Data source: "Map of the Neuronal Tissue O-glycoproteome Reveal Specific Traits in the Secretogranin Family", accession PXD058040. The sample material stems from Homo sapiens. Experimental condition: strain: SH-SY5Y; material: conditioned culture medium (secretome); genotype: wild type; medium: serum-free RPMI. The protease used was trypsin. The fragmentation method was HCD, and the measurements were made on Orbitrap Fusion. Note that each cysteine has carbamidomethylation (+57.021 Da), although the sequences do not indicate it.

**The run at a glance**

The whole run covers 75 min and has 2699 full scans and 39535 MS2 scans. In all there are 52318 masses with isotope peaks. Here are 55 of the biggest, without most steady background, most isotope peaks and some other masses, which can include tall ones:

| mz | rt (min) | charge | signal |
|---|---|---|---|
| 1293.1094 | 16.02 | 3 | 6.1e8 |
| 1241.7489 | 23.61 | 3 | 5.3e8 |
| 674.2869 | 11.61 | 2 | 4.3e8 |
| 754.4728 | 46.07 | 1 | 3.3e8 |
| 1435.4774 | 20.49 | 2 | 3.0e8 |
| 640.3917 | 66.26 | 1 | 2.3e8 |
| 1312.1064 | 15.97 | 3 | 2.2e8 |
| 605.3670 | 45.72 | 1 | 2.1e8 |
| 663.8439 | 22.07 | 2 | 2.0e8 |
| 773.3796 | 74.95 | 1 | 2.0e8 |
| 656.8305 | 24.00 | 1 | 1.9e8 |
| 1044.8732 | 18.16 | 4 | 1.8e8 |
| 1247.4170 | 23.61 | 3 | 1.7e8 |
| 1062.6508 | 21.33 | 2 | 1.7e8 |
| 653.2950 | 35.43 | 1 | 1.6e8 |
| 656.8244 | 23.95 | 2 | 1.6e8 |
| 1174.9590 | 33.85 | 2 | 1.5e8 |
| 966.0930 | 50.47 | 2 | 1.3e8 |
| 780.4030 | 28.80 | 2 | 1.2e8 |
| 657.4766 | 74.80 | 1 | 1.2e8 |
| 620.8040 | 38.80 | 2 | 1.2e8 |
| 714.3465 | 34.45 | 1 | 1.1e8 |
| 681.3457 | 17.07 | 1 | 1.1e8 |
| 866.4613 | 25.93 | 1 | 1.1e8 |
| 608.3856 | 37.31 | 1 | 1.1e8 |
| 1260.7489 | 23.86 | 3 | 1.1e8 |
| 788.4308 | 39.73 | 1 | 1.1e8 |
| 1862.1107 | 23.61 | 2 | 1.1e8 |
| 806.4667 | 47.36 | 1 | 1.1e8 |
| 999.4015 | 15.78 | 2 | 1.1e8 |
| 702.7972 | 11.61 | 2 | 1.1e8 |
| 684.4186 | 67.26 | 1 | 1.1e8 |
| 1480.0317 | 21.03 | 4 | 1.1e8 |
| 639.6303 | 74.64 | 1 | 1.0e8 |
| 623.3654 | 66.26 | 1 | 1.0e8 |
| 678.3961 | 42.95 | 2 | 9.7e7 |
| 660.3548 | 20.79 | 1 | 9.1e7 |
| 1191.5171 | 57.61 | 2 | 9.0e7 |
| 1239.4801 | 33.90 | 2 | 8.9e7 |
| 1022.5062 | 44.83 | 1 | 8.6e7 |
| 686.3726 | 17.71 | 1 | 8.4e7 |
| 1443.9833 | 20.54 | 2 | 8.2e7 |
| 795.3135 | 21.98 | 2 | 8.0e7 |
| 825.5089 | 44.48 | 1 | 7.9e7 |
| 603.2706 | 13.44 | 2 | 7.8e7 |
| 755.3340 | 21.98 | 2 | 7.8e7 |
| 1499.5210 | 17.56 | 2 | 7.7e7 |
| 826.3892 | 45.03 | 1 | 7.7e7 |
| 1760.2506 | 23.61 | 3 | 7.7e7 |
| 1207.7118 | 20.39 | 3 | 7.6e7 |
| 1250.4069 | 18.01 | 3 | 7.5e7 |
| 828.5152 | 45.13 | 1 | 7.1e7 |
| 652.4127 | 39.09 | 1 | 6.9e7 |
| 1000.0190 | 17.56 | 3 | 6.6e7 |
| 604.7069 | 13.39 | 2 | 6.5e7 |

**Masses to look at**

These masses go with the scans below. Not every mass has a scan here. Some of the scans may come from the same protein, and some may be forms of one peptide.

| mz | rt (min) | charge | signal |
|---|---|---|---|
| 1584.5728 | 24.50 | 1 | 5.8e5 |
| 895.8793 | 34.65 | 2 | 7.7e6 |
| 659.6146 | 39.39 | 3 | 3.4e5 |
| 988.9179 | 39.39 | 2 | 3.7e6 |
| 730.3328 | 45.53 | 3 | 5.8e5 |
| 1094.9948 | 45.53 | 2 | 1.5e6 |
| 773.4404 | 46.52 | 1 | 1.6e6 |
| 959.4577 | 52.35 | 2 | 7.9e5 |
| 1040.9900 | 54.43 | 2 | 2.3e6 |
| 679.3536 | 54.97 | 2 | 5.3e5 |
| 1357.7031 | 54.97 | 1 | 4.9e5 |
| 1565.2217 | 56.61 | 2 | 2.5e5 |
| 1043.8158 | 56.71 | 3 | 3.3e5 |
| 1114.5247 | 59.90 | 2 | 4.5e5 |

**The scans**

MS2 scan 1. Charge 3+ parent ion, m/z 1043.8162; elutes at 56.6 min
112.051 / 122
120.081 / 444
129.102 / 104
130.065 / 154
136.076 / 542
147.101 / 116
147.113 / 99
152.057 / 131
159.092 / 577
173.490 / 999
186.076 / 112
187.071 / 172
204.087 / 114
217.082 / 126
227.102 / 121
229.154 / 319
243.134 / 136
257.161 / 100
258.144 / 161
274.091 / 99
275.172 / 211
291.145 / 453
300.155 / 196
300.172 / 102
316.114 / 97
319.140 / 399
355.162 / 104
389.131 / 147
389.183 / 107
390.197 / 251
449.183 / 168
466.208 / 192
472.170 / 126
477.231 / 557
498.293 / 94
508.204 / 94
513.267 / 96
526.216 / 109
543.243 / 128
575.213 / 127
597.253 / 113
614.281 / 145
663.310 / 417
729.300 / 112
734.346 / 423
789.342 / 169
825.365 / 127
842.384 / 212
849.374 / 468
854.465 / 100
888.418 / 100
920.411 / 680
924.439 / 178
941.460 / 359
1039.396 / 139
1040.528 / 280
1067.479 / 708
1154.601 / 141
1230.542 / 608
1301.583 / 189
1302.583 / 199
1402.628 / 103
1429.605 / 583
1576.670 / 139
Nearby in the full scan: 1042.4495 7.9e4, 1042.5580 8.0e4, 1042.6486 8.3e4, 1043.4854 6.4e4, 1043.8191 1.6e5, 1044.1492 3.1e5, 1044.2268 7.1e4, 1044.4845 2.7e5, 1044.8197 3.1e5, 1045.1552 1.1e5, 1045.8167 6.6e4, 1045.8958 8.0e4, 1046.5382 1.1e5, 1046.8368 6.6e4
Fragment ions: 1067.479 -> y9 | 920.411 -> y8 | 1230.542 -> y10 | 159.092 -> imm. W | 477.231 -> y4 | 136.076 -> imm. Y | 849.374 -> y7 | 120.081 -> imm. F | 734.346 -> y6 | 663.310 -> y5 | 941.460 -> b9 | 1040.528 -> b10 | 390.197 -> y3 | 842.384 -> b8 | 275.172 -> y2 | 1302.583 -> y11 isotope | 300.155 -> b3 | 1301.583 -> y11 | 924.439 -> b9-NH3 | 187.071 -> b2 | 258.144 -> y2-NH3 | 389.131 -> int(TDGD) | 614.281 -> b6 | 243.134 -> int(EL) | 543.243 -> b5 | 825.365 -> b8-NH3 | 217.082 -> int(TD) | 597.253 -> b6-NH3 | 729.300 -> b7 | 526.216 -> b5-NH3 | 129.102 -> y1-H2O | 1402.628 -> y12 | 300.172 -> int(LW) | 257.161 -> y2-H2O | 147.113 -> y1
Best hit: GELENADLVVLWTDGDTAYFADAWSDQK
Assignment confidence: 0.99

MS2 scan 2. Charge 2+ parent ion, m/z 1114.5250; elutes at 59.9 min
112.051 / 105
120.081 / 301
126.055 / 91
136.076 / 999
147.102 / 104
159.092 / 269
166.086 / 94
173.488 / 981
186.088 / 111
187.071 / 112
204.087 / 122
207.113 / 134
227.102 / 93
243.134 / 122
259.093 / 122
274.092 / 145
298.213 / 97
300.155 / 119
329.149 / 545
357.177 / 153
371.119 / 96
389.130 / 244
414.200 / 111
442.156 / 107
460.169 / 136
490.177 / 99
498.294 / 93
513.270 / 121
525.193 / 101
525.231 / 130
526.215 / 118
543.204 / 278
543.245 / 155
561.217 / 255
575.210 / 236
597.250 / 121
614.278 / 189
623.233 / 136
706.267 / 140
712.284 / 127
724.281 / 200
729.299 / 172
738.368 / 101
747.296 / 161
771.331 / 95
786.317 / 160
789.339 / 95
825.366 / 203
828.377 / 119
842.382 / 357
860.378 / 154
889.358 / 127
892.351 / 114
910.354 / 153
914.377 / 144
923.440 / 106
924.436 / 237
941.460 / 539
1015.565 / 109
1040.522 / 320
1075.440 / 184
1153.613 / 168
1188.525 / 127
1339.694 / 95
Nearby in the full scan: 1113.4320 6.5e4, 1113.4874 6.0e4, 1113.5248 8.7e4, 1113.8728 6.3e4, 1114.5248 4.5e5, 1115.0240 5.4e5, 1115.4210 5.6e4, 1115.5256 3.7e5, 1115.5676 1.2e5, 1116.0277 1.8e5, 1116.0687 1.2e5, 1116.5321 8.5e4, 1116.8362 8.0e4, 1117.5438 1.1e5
Against scan 1, this peptide measures about 901.39 Da lighter. Shared peaks include that scan's b2, b3, b5, b6, b7, b8, b9 and b10. Moved by the same mass: scan 1's y9 to 166.086 (y1 here), y10 to 329.149 (y2 here).
Fragment ions: 136.076 -> imm. Y | 329.149 -> y2 | 941.460 -> b9 | 842.382 -> b8 | 1040.522 -> b10 | 120.081 -> imm. F | 159.092 -> imm. W | 389.130 -> int(TDGD) | 924.436 -> b9-NH3 | 825.366 -> b8-NH3 | 614.278 -> b6 | 1075.440 -> y9 | 729.299 -> b7 | 1153.613 -> b11 | 543.245 -> b5 | 357.177 -> int(LEN) | 525.231 -> b5-H2O | 1188.525 -> y10 | 712.284 -> b7-NH3 | 889.358 -> y8 | 243.134 -> int(EL) | 597.250 -> b6-NH3 | 300.155 -> b3 | 526.215 -> b5-NH3 | 187.071 -> b2 | 186.088 -> int(NA) | 414.200 -> int(NADL) | 923.440 -> b9-H2O | 1339.694 -> b12 | 166.086 -> y1
Best hit: GELENADLVVLWTDGDTAYF
Assignment confidence: 0.99

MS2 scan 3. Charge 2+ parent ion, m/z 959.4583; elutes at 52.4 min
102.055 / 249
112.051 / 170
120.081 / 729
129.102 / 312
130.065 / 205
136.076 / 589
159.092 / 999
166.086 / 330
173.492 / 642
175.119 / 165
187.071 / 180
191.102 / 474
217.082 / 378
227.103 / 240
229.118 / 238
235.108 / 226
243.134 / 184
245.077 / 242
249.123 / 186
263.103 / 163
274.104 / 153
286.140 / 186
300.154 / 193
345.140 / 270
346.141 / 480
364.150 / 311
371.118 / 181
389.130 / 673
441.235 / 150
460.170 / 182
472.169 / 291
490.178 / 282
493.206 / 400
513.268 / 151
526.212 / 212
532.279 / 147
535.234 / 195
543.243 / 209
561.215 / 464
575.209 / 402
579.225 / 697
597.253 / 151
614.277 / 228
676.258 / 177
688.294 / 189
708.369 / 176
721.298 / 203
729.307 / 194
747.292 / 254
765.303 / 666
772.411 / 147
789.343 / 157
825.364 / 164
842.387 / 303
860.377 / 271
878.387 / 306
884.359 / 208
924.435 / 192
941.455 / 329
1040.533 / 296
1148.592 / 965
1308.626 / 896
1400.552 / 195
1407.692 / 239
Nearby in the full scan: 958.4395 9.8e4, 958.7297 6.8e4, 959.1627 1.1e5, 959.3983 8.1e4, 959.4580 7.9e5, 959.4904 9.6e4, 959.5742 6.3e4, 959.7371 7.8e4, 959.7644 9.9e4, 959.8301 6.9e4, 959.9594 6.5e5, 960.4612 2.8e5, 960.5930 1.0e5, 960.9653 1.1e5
Relative to scan 2, this peptide measures about 310.13 Da lighter. The peaks in common include that scan's b2, b3, b5, b6, b7, b8, b9 and b10. Moved by the same mass: that scan's y8 to 579.225 (y6 here), y9 to 765.303 (y7 here), y10 to 878.387 (y8 here).
Fragment ions: 159.092 -> imm. W | 579.225 -> y6 | 389.130 -> int(TDGD) | 765.303 -> y7 | 191.102 -> y2 | 561.215 -> y6-H2O | 941.455 -> b9 | 878.387 -> y8 | 842.387 -> b8 | 1040.533 -> b10 | 860.377 -> y8-H2O | 345.140 -> y4-H2O | 747.292 -> y7-H2O | 102.055 -> imm. E | 614.277 -> b6 | 526.212 -> b5-NH3 | 543.243 -> b5 | 729.307 -> b7 | 300.154 -> b3 | 924.435 -> b9-NH3 | 460.170 -> y5-H2O | 187.071 -> b2 | 825.364 -> b8-NH3 | 274.104 -> int(TDG) | 597.253 -> b6-NH3
Best hit: GELENADLVVLWTDGDTA
Assignment confidence: 0.99

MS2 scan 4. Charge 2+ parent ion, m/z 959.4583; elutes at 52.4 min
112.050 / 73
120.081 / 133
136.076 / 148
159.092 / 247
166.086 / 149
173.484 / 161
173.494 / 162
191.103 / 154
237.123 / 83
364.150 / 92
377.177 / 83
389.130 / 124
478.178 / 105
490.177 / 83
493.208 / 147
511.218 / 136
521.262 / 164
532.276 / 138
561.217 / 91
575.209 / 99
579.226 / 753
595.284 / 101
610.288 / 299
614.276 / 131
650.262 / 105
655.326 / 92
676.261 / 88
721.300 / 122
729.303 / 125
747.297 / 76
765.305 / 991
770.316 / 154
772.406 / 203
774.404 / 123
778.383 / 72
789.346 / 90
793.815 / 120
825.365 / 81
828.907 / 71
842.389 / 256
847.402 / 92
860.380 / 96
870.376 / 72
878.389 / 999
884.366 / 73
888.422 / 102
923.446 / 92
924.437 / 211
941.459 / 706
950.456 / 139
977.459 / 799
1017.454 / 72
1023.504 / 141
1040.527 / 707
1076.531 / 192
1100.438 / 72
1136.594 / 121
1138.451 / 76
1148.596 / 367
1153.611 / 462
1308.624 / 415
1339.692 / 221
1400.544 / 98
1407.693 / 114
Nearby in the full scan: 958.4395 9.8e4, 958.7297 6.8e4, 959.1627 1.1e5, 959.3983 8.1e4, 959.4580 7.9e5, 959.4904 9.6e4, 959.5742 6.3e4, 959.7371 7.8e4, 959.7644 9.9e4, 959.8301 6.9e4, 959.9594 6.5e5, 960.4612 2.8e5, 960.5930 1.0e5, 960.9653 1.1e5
The same precursor as scan 3 and at about the same time. Shared peaks include scan 3's b7, b8, b9, b10, y2, y6, y7 and y8.
Fragment ions: 878.389 -> y8 | 765.305 -> y7 | 977.459 -> y9 | 579.226 -> y6 | 1040.527 -> b10 | 941.459 -> b9 | 1153.611 -> b11 | 842.389 -> b8 | 159.092 -> imm. W | 1339.692 -> b12 | 924.437 -> b9-NH3 | 1076.531 -> y10 | 191.103 -> y2 | 1023.504 -> b10-NH3 | 950.456 -> precursor-H2O++ | 614.276 -> b6 | 729.303 -> b7 | 389.130 -> int(TDGD) | 1136.594 -> b11-NH3 | 478.178 -> y5 | 860.380 -> y8-H2O | 923.446 -> b9-H2O | 561.217 -> y6-H2O | 825.365 -> b8-NH3 | 747.297 -> y7-H2O
Best hit: GELENADLVVLWTDGDTA
Assignment confidence: 0.99

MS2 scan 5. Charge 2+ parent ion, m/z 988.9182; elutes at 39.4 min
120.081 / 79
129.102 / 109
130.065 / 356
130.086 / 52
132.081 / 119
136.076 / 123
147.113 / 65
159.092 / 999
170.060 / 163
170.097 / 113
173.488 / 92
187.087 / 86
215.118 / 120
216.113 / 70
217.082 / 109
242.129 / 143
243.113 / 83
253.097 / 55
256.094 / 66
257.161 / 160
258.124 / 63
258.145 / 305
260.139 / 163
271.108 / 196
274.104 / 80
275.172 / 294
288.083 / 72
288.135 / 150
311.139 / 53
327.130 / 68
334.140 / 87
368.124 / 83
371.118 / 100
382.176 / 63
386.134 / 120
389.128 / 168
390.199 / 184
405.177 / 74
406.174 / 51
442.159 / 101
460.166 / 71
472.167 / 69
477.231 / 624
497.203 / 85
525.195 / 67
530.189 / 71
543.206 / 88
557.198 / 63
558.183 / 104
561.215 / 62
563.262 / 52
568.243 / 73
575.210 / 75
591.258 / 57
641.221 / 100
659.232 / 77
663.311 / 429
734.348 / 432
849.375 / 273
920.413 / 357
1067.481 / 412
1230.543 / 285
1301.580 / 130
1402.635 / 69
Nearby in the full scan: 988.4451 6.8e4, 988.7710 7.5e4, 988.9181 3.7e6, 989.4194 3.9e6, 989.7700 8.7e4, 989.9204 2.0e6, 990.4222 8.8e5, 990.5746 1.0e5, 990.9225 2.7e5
Compared with scan 1, this peptide measures about 1152.60 Da lighter. Shared peaks include that scan's y5, y6, y7, y8, y9, y10, y11 and y12.
Fragment ions: 159.092 -> imm. W | 477.231 -> y4 | 734.348 -> y6 | 663.311 -> y5 | 1067.481 -> y9 | 920.413 -> y8 | 258.145 -> y2-NH3 | 275.172 -> y2 | 1230.543 -> y10 | 849.375 -> y7 | 390.199 -> y3 | 389.128 -> int(TDGD) | 260.139 -> a2 | 257.161 -> y2-H2O | 288.135 -> b2 | 1301.580 -> y11 | 136.076 -> imm. Y | 217.082 -> int(TD) | 129.102 -> y1-H2O | 334.140 -> int(FAD) | 497.203 -> int(YFAD) | 274.104 -> int(TDG) | 120.081 -> imm. F | 575.210 -> b5 | 405.177 -> int(FADA) | 288.083 -> int(DGD) | 1402.635 -> y12 | 256.094 -> int(TDG-H2O) | 147.113 -> y1 | 258.124 -> int(AW) | 557.198 -> b5-H2O | 382.176 -> int(AYF) | 311.139 -> int(YF) | 130.086 -> y1-NH3
Best hit: WTDGDTAYFADAWSDQK
Assignment confidence: 0.99

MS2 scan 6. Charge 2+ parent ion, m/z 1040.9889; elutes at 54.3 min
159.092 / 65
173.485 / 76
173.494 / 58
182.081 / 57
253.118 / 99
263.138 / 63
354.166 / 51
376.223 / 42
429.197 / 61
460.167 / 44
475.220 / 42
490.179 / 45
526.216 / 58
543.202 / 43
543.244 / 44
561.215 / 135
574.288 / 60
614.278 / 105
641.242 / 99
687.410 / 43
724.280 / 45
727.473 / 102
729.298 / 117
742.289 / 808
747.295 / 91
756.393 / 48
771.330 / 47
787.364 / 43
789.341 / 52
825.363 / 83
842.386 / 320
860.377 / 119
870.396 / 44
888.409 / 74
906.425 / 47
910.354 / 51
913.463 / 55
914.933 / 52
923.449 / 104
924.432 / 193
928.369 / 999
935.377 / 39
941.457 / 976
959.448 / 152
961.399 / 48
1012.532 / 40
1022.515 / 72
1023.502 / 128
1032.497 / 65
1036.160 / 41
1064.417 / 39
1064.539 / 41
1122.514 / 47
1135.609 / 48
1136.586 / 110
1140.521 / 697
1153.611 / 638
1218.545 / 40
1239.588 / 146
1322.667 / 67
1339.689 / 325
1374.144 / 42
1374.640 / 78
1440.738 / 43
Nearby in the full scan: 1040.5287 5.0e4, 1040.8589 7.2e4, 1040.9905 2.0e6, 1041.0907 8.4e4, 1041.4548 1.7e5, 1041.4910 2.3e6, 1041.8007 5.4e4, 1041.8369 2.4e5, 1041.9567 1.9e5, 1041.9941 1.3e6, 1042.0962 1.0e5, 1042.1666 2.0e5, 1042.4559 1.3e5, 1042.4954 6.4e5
Relative to scan 2, the neutral mass is about 147.07 Da lighter. Shared peaks include that scan's b5, b6, b7, b8, b9, b11 and b12. Shifted by that mass: scan 2's y2 to 182.081 (y1 here), y8 to 742.289 (y7 here), y9 to 928.369 (y8 here).
Fragment ions: 928.369 -> y8 | 941.457 -> b9 | 742.289 -> y7 | 1140.521 -> y10 | 1153.611 -> b11 | 1339.689 -> b12 | 842.386 -> b8 | 924.432 -> b9-NH3 | 1239.588 -> y11 | 1023.502 -> b10-NH3 | 729.298 -> b7 | 1136.586 -> b11-NH3 | 614.278 -> b6 | 923.449 -> b9-H2O | 641.242 -> y6 | 253.118 -> y2 | 825.363 -> b8-NH3 | 1022.515 -> b10-H2O | 1322.667 -> b12-NH3 | 159.092 -> imm. W | 429.197 -> b4 | 526.216 -> y5 | 182.081 -> y1 | 913.463 -> a9 | 910.354 -> y8-H2O | 354.166 -> y3 | 1135.609 -> b11-H2O | 1122.514 -> y10-H2O | 724.280 -> y7-H2O | 543.244 -> b5 | 1440.738 -> b13
Best hit: GELENADLVVLWTDGDTAY
Assignment confidence: 0.99

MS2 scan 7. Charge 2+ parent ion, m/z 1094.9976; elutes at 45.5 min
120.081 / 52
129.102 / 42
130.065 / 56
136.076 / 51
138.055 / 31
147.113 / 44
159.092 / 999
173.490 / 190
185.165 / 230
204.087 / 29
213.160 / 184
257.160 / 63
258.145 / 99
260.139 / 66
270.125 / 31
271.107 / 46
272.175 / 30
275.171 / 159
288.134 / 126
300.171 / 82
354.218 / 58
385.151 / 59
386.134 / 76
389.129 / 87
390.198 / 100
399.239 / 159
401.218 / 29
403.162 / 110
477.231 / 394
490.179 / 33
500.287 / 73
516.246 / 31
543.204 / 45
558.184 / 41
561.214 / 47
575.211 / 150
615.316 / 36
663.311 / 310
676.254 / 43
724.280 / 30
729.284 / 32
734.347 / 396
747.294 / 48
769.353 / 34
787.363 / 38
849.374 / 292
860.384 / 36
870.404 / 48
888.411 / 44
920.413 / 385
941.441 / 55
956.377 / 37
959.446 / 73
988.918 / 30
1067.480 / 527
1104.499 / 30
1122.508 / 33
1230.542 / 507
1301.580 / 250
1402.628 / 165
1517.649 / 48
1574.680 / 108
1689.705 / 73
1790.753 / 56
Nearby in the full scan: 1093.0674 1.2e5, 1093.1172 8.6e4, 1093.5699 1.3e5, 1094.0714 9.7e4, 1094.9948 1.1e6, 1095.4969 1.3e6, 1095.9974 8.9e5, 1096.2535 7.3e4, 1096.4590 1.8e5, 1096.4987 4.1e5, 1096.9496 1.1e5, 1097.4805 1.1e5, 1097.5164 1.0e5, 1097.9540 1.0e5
Relative to scan 5, the neutral mass is about 212.16 Da heavier. The peaks in common include scan 5's y5, y6, y7, y8, y9, y10, y11 and y12. Shifted by that mass: scan 5's b2 to 500.287 (b4 here), b5 to 787.363 (b7 here).
Fragment ions: 159.092 -> imm. W | 1067.480 -> y9 | 1230.542 -> y10 | 734.347 -> y6 | 477.231 -> y4 | 920.413 -> y8 | 663.311 -> y5 | 849.374 -> y7 | 1301.580 -> y11 | 185.165 -> a2 | 213.160 -> b2 | 1402.628 -> y12 | 275.171 -> y2 | 399.239 -> b3 | 288.134 -> int(WT) | 403.162 -> int(WTD) | 1574.680 -> y14 | 390.198 -> y3 | 258.145 -> y2-NH3 | 389.129 -> int(TDGD) | 300.171 -> int(LW) | 500.287 -> b4 | 959.446 -> b9 | 1689.705 -> y15 | 260.139 -> int(WT-CO) | 257.160 -> y2-H2O | 385.151 -> int(WTD-H2O) | 1790.753 -> y16 | 941.441 -> b9-H2O | 120.081 -> imm. F | 136.076 -> imm. Y | 870.404 -> b8-H2O | 1517.649 -> y13 | 888.411 -> b8 | 147.113 -> y1 | 129.102 -> y1-H2O | 787.363 -> b7 | 615.316 -> b5 | 769.353 -> b7-H2O | 1122.508 -> b10 | 516.246 -> int(LWTD) | 270.125 -> int(WT-H2O) | 1104.499 -> b10-H2O | 272.175 -> int(LW-CO) | 988.918 -> y17++ | 401.218 -> int(LWT)
Best hit: VLWTDGDTAYFADAWSDQK
Assignment confidence: 0.99

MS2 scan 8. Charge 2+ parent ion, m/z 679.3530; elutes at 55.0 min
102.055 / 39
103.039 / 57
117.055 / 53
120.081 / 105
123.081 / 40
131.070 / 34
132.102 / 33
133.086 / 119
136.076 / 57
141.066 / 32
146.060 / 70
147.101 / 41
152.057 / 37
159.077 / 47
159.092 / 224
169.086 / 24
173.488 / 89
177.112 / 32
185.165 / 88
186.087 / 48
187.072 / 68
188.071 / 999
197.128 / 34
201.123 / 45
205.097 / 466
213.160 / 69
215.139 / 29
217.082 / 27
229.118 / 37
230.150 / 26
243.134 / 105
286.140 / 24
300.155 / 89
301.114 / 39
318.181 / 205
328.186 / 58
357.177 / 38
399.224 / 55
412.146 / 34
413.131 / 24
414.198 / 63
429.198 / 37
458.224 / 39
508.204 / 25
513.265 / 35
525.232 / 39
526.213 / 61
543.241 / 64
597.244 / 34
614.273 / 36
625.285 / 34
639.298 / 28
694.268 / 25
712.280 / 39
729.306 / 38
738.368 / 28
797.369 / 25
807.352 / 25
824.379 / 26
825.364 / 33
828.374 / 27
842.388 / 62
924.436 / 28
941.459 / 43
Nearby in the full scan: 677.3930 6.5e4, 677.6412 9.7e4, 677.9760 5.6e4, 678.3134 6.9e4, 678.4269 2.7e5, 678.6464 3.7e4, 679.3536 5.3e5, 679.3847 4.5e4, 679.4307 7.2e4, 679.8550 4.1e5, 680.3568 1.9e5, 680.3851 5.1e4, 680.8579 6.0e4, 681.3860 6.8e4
Against scan 3, the neutral mass is about 560.21 Da lighter. Shared peaks include that scan's b2, b3, b5, b6, b7, b8 and b9. Shifted by that mass: scan 3's y7 to 205.097 (y1 here), y8 to 318.181 (y2 here).
Fragment ions: 205.097 -> y1 | 159.092 -> imm. W | 318.181 -> y2 | 300.155 -> b3 | 187.072 -> b2 | 543.241 -> b5 | 414.198 -> int(NADL) | 842.388 -> b8 | 526.213 -> b5-NH3 | 328.186 -> int(DLV) | 399.224 -> int(ADLV) | 159.077 -> a2 | 941.459 -> b9 | 301.114 -> int(NAD) | 525.232 -> b5-H2O | 102.055 -> imm. E | 712.280 -> b7-NH3 | 729.306 -> b7 | 357.177 -> int(LEN) | 429.198 -> b4 | 614.273 -> b6 | 825.364 -> b8-NH3 | 924.436 -> b9-NH3 | 824.379 -> b8-H2O
Best hit: GELENADLVVLW
Assignment confidence: 0.99

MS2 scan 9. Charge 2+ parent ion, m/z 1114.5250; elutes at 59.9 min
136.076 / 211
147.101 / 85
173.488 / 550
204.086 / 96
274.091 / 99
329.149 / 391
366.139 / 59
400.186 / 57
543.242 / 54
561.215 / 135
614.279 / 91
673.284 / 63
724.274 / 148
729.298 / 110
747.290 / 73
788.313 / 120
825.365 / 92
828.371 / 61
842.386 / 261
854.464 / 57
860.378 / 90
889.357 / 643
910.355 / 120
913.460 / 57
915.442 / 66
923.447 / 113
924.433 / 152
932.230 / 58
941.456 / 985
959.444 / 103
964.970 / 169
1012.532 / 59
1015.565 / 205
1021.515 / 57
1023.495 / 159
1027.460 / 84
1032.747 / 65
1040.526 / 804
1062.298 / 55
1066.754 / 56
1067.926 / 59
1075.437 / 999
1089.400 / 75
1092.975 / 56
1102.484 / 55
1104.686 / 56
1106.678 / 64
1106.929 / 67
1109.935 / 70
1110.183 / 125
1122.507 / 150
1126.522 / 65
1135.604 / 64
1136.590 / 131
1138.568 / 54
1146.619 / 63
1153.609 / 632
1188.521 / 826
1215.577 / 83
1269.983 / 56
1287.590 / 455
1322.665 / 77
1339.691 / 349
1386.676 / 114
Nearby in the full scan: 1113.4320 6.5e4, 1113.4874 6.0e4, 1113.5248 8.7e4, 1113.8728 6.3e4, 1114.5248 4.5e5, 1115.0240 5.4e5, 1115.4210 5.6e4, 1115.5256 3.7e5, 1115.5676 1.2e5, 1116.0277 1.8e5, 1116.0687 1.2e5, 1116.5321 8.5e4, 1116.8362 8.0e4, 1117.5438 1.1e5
Same precursor as scan 2 and at about the same time. Shared peaks include that scan's b9, b10, b11, b12, y2, y8, y9 and y10.
Fragment ions: 1075.437 -> y9 | 941.456 -> b9 | 1188.521 -> y10 | 1040.526 -> b10 | 889.357 -> y8 | 1153.609 -> b11 | 1287.590 -> y11 | 329.149 -> y2 | 1339.691 -> b12 | 842.386 -> b8 | 136.076 -> imm. Y | 1023.495 -> b10-NH3 | 924.433 -> b9-NH3 | 1136.590 -> b11-NH3 | 788.313 -> y7 | 923.447 -> b9-H2O | 729.298 -> b7 | 825.365 -> b8-NH3 | 614.279 -> b6 | 1322.665 -> b12-NH3 | 1135.604 -> b11-H2O | 673.284 -> y6 | 1012.532 -> a10 | 913.460 -> a9 | 400.186 -> y3 | 543.242 -> b5
Best hit: GELENADLVVLWTDGDTAYF
Assignment confidence: 0.99

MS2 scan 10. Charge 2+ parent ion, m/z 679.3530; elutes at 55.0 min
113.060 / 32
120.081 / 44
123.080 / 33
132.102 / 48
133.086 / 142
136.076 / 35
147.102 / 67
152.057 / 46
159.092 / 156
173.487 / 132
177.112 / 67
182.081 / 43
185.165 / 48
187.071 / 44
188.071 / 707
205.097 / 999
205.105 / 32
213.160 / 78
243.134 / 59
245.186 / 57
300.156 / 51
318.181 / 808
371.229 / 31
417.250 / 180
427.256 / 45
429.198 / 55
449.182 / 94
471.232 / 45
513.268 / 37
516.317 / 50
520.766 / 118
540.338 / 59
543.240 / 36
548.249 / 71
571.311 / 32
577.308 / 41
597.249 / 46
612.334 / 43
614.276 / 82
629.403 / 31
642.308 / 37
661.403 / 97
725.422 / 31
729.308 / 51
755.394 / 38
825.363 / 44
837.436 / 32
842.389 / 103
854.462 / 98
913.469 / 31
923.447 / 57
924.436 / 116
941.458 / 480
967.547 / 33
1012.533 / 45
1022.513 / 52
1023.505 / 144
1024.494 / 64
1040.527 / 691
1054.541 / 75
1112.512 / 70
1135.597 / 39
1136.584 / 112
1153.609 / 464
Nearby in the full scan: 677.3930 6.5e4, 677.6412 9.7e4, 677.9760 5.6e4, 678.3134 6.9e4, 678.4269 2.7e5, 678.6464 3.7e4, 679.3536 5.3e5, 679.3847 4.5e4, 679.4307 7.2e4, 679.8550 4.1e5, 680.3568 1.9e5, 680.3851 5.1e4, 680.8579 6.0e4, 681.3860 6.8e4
The same precursor as scan 8 and at about the same time. Shared peaks include that scan's b4, b5, b6, b7, b8, b9, y1 and y2.
Fragment ions: 205.097 -> y1 | 318.181 -> y2 | 1040.527 -> b10 | 941.458 -> b9 | 1153.609 -> b11 | 417.250 -> y3 | 159.092 -> imm. W | 1023.505 -> b10-NH3 | 924.436 -> b9-NH3 | 1136.584 -> b11-NH3 | 842.389 -> b8 | 614.276 -> b6 | 213.160 -> int(LV) | 243.134 -> int(EL) | 923.447 -> b9-H2O | 429.198 -> b4 | 1022.513 -> b10-H2O | 300.156 -> b3 | 729.308 -> b7 | 516.317 -> y4 | 185.165 -> int(LV-CO) | 597.249 -> b6-NH3 | 1012.533 -> a10 | 427.256 -> int(DLVV) | 825.363 -> b8-NH3 | 187.071 -> b2 | 1135.597 -> b11-H2O | 543.240 -> b5 | 629.403 -> y5 | 913.469 -> a9
Best hit: GELENADLVVLW
Assignment confidence: 0.99

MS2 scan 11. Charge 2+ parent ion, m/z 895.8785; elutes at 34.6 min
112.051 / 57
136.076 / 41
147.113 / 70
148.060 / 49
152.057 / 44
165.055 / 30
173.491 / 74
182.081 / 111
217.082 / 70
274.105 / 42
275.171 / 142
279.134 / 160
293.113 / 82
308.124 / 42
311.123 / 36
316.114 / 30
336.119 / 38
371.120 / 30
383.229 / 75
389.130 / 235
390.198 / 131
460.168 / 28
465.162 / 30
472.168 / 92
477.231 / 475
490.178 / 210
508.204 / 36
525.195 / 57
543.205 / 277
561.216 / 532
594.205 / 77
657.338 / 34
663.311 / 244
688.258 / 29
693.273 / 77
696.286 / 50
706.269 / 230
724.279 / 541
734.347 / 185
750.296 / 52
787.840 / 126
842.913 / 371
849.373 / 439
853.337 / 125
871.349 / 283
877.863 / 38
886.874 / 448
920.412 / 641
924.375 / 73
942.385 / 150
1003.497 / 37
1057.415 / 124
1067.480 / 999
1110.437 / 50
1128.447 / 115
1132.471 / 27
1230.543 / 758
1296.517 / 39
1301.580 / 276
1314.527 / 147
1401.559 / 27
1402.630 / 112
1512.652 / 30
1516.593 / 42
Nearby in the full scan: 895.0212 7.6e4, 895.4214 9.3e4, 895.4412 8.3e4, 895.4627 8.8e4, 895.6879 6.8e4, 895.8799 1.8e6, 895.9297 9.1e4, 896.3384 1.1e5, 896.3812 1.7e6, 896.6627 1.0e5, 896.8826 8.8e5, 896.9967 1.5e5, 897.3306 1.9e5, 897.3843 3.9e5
Relative to scan 5, the neutral mass is about 186.08 Da lighter. Shared peaks include that scan's y5, y6, y7, y8, y9, y10, y11 and y12. Moved by the same mass: scan 5's b5 to 389.130 (b4 here).
Fragment ions: 1067.480 -> y9 | 1230.543 -> y10 | 920.412 -> y8 | 724.279 -> b7 | 561.216 -> b6 | 477.231 -> y4 | 886.874 -> precursor-H2O++ | 849.373 -> y7 | 871.349 -> b8 | 543.205 -> b6-H2O | 1301.580 -> y11 | 663.311 -> y5 | 389.130 -> b4 | 706.269 -> b7-H2O | 490.178 -> b5 | 734.347 -> y6 | 942.385 -> b9 | 1314.527 -> b12 | 275.171 -> y2 | 390.198 -> y3 | 787.840 -> y14++ | 853.337 -> b8-H2O | 1057.415 -> b10 | 1128.447 -> b11 | 1402.630 -> y12 | 472.168 -> b5-H2O | 924.375 -> b9-H2O | 217.082 -> b2 | 147.113 -> y1 | 1110.437 -> b11-H2O | 696.286 -> a7 | 1516.593 -> b14 | 274.105 -> b3 | 136.076 -> imm. Y | 1296.517 -> b12-H2O | 371.120 -> b4-H2O | 1401.559 -> b13
Best hit: TDGDTAYFADAWSDQK
Assignment confidence: 0.99

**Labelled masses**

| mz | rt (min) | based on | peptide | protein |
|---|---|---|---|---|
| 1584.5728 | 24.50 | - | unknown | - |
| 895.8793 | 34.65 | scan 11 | TDGDTAYFADAWSDQK | DBH |
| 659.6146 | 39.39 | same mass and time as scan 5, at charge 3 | WTDGDTAYFADAWSDQK | DBH |
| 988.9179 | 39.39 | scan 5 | WTDGDTAYFADAWSDQK | DBH |
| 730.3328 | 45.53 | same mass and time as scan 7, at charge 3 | VLWTDGDTAYFADAWSDQK | DBH |
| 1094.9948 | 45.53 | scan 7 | VLWTDGDTAYFADAWSDQK | DBH |
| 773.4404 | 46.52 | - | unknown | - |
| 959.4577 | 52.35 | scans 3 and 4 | GELENADLVVLWTDGDTA | DBH |
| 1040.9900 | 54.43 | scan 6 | GELENADLVVLWTDGDTAY | DBH |
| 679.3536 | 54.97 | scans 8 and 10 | GELENADLVVLW | DBH |
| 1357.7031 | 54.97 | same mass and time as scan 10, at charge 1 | GELENADLVVLW | DBH |
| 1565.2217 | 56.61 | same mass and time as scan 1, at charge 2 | GELENADLVVLWTDGDTAYFADAWSDQK | DBH |
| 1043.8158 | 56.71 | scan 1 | GELENADLVVLWTDGDTAYFADAWSDQK | DBH |
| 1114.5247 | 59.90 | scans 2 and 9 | GELENADLVVLWTDGDTAYF | DBH |

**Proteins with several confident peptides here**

- Scans 1, 2, 3, 4, 5, 6, 7, 8, 9, 10 and 11: 8 peptides of Dopamine beta-hydroxylase (DBH, P09172). These scans cover residues 93-120 of its 617 residues.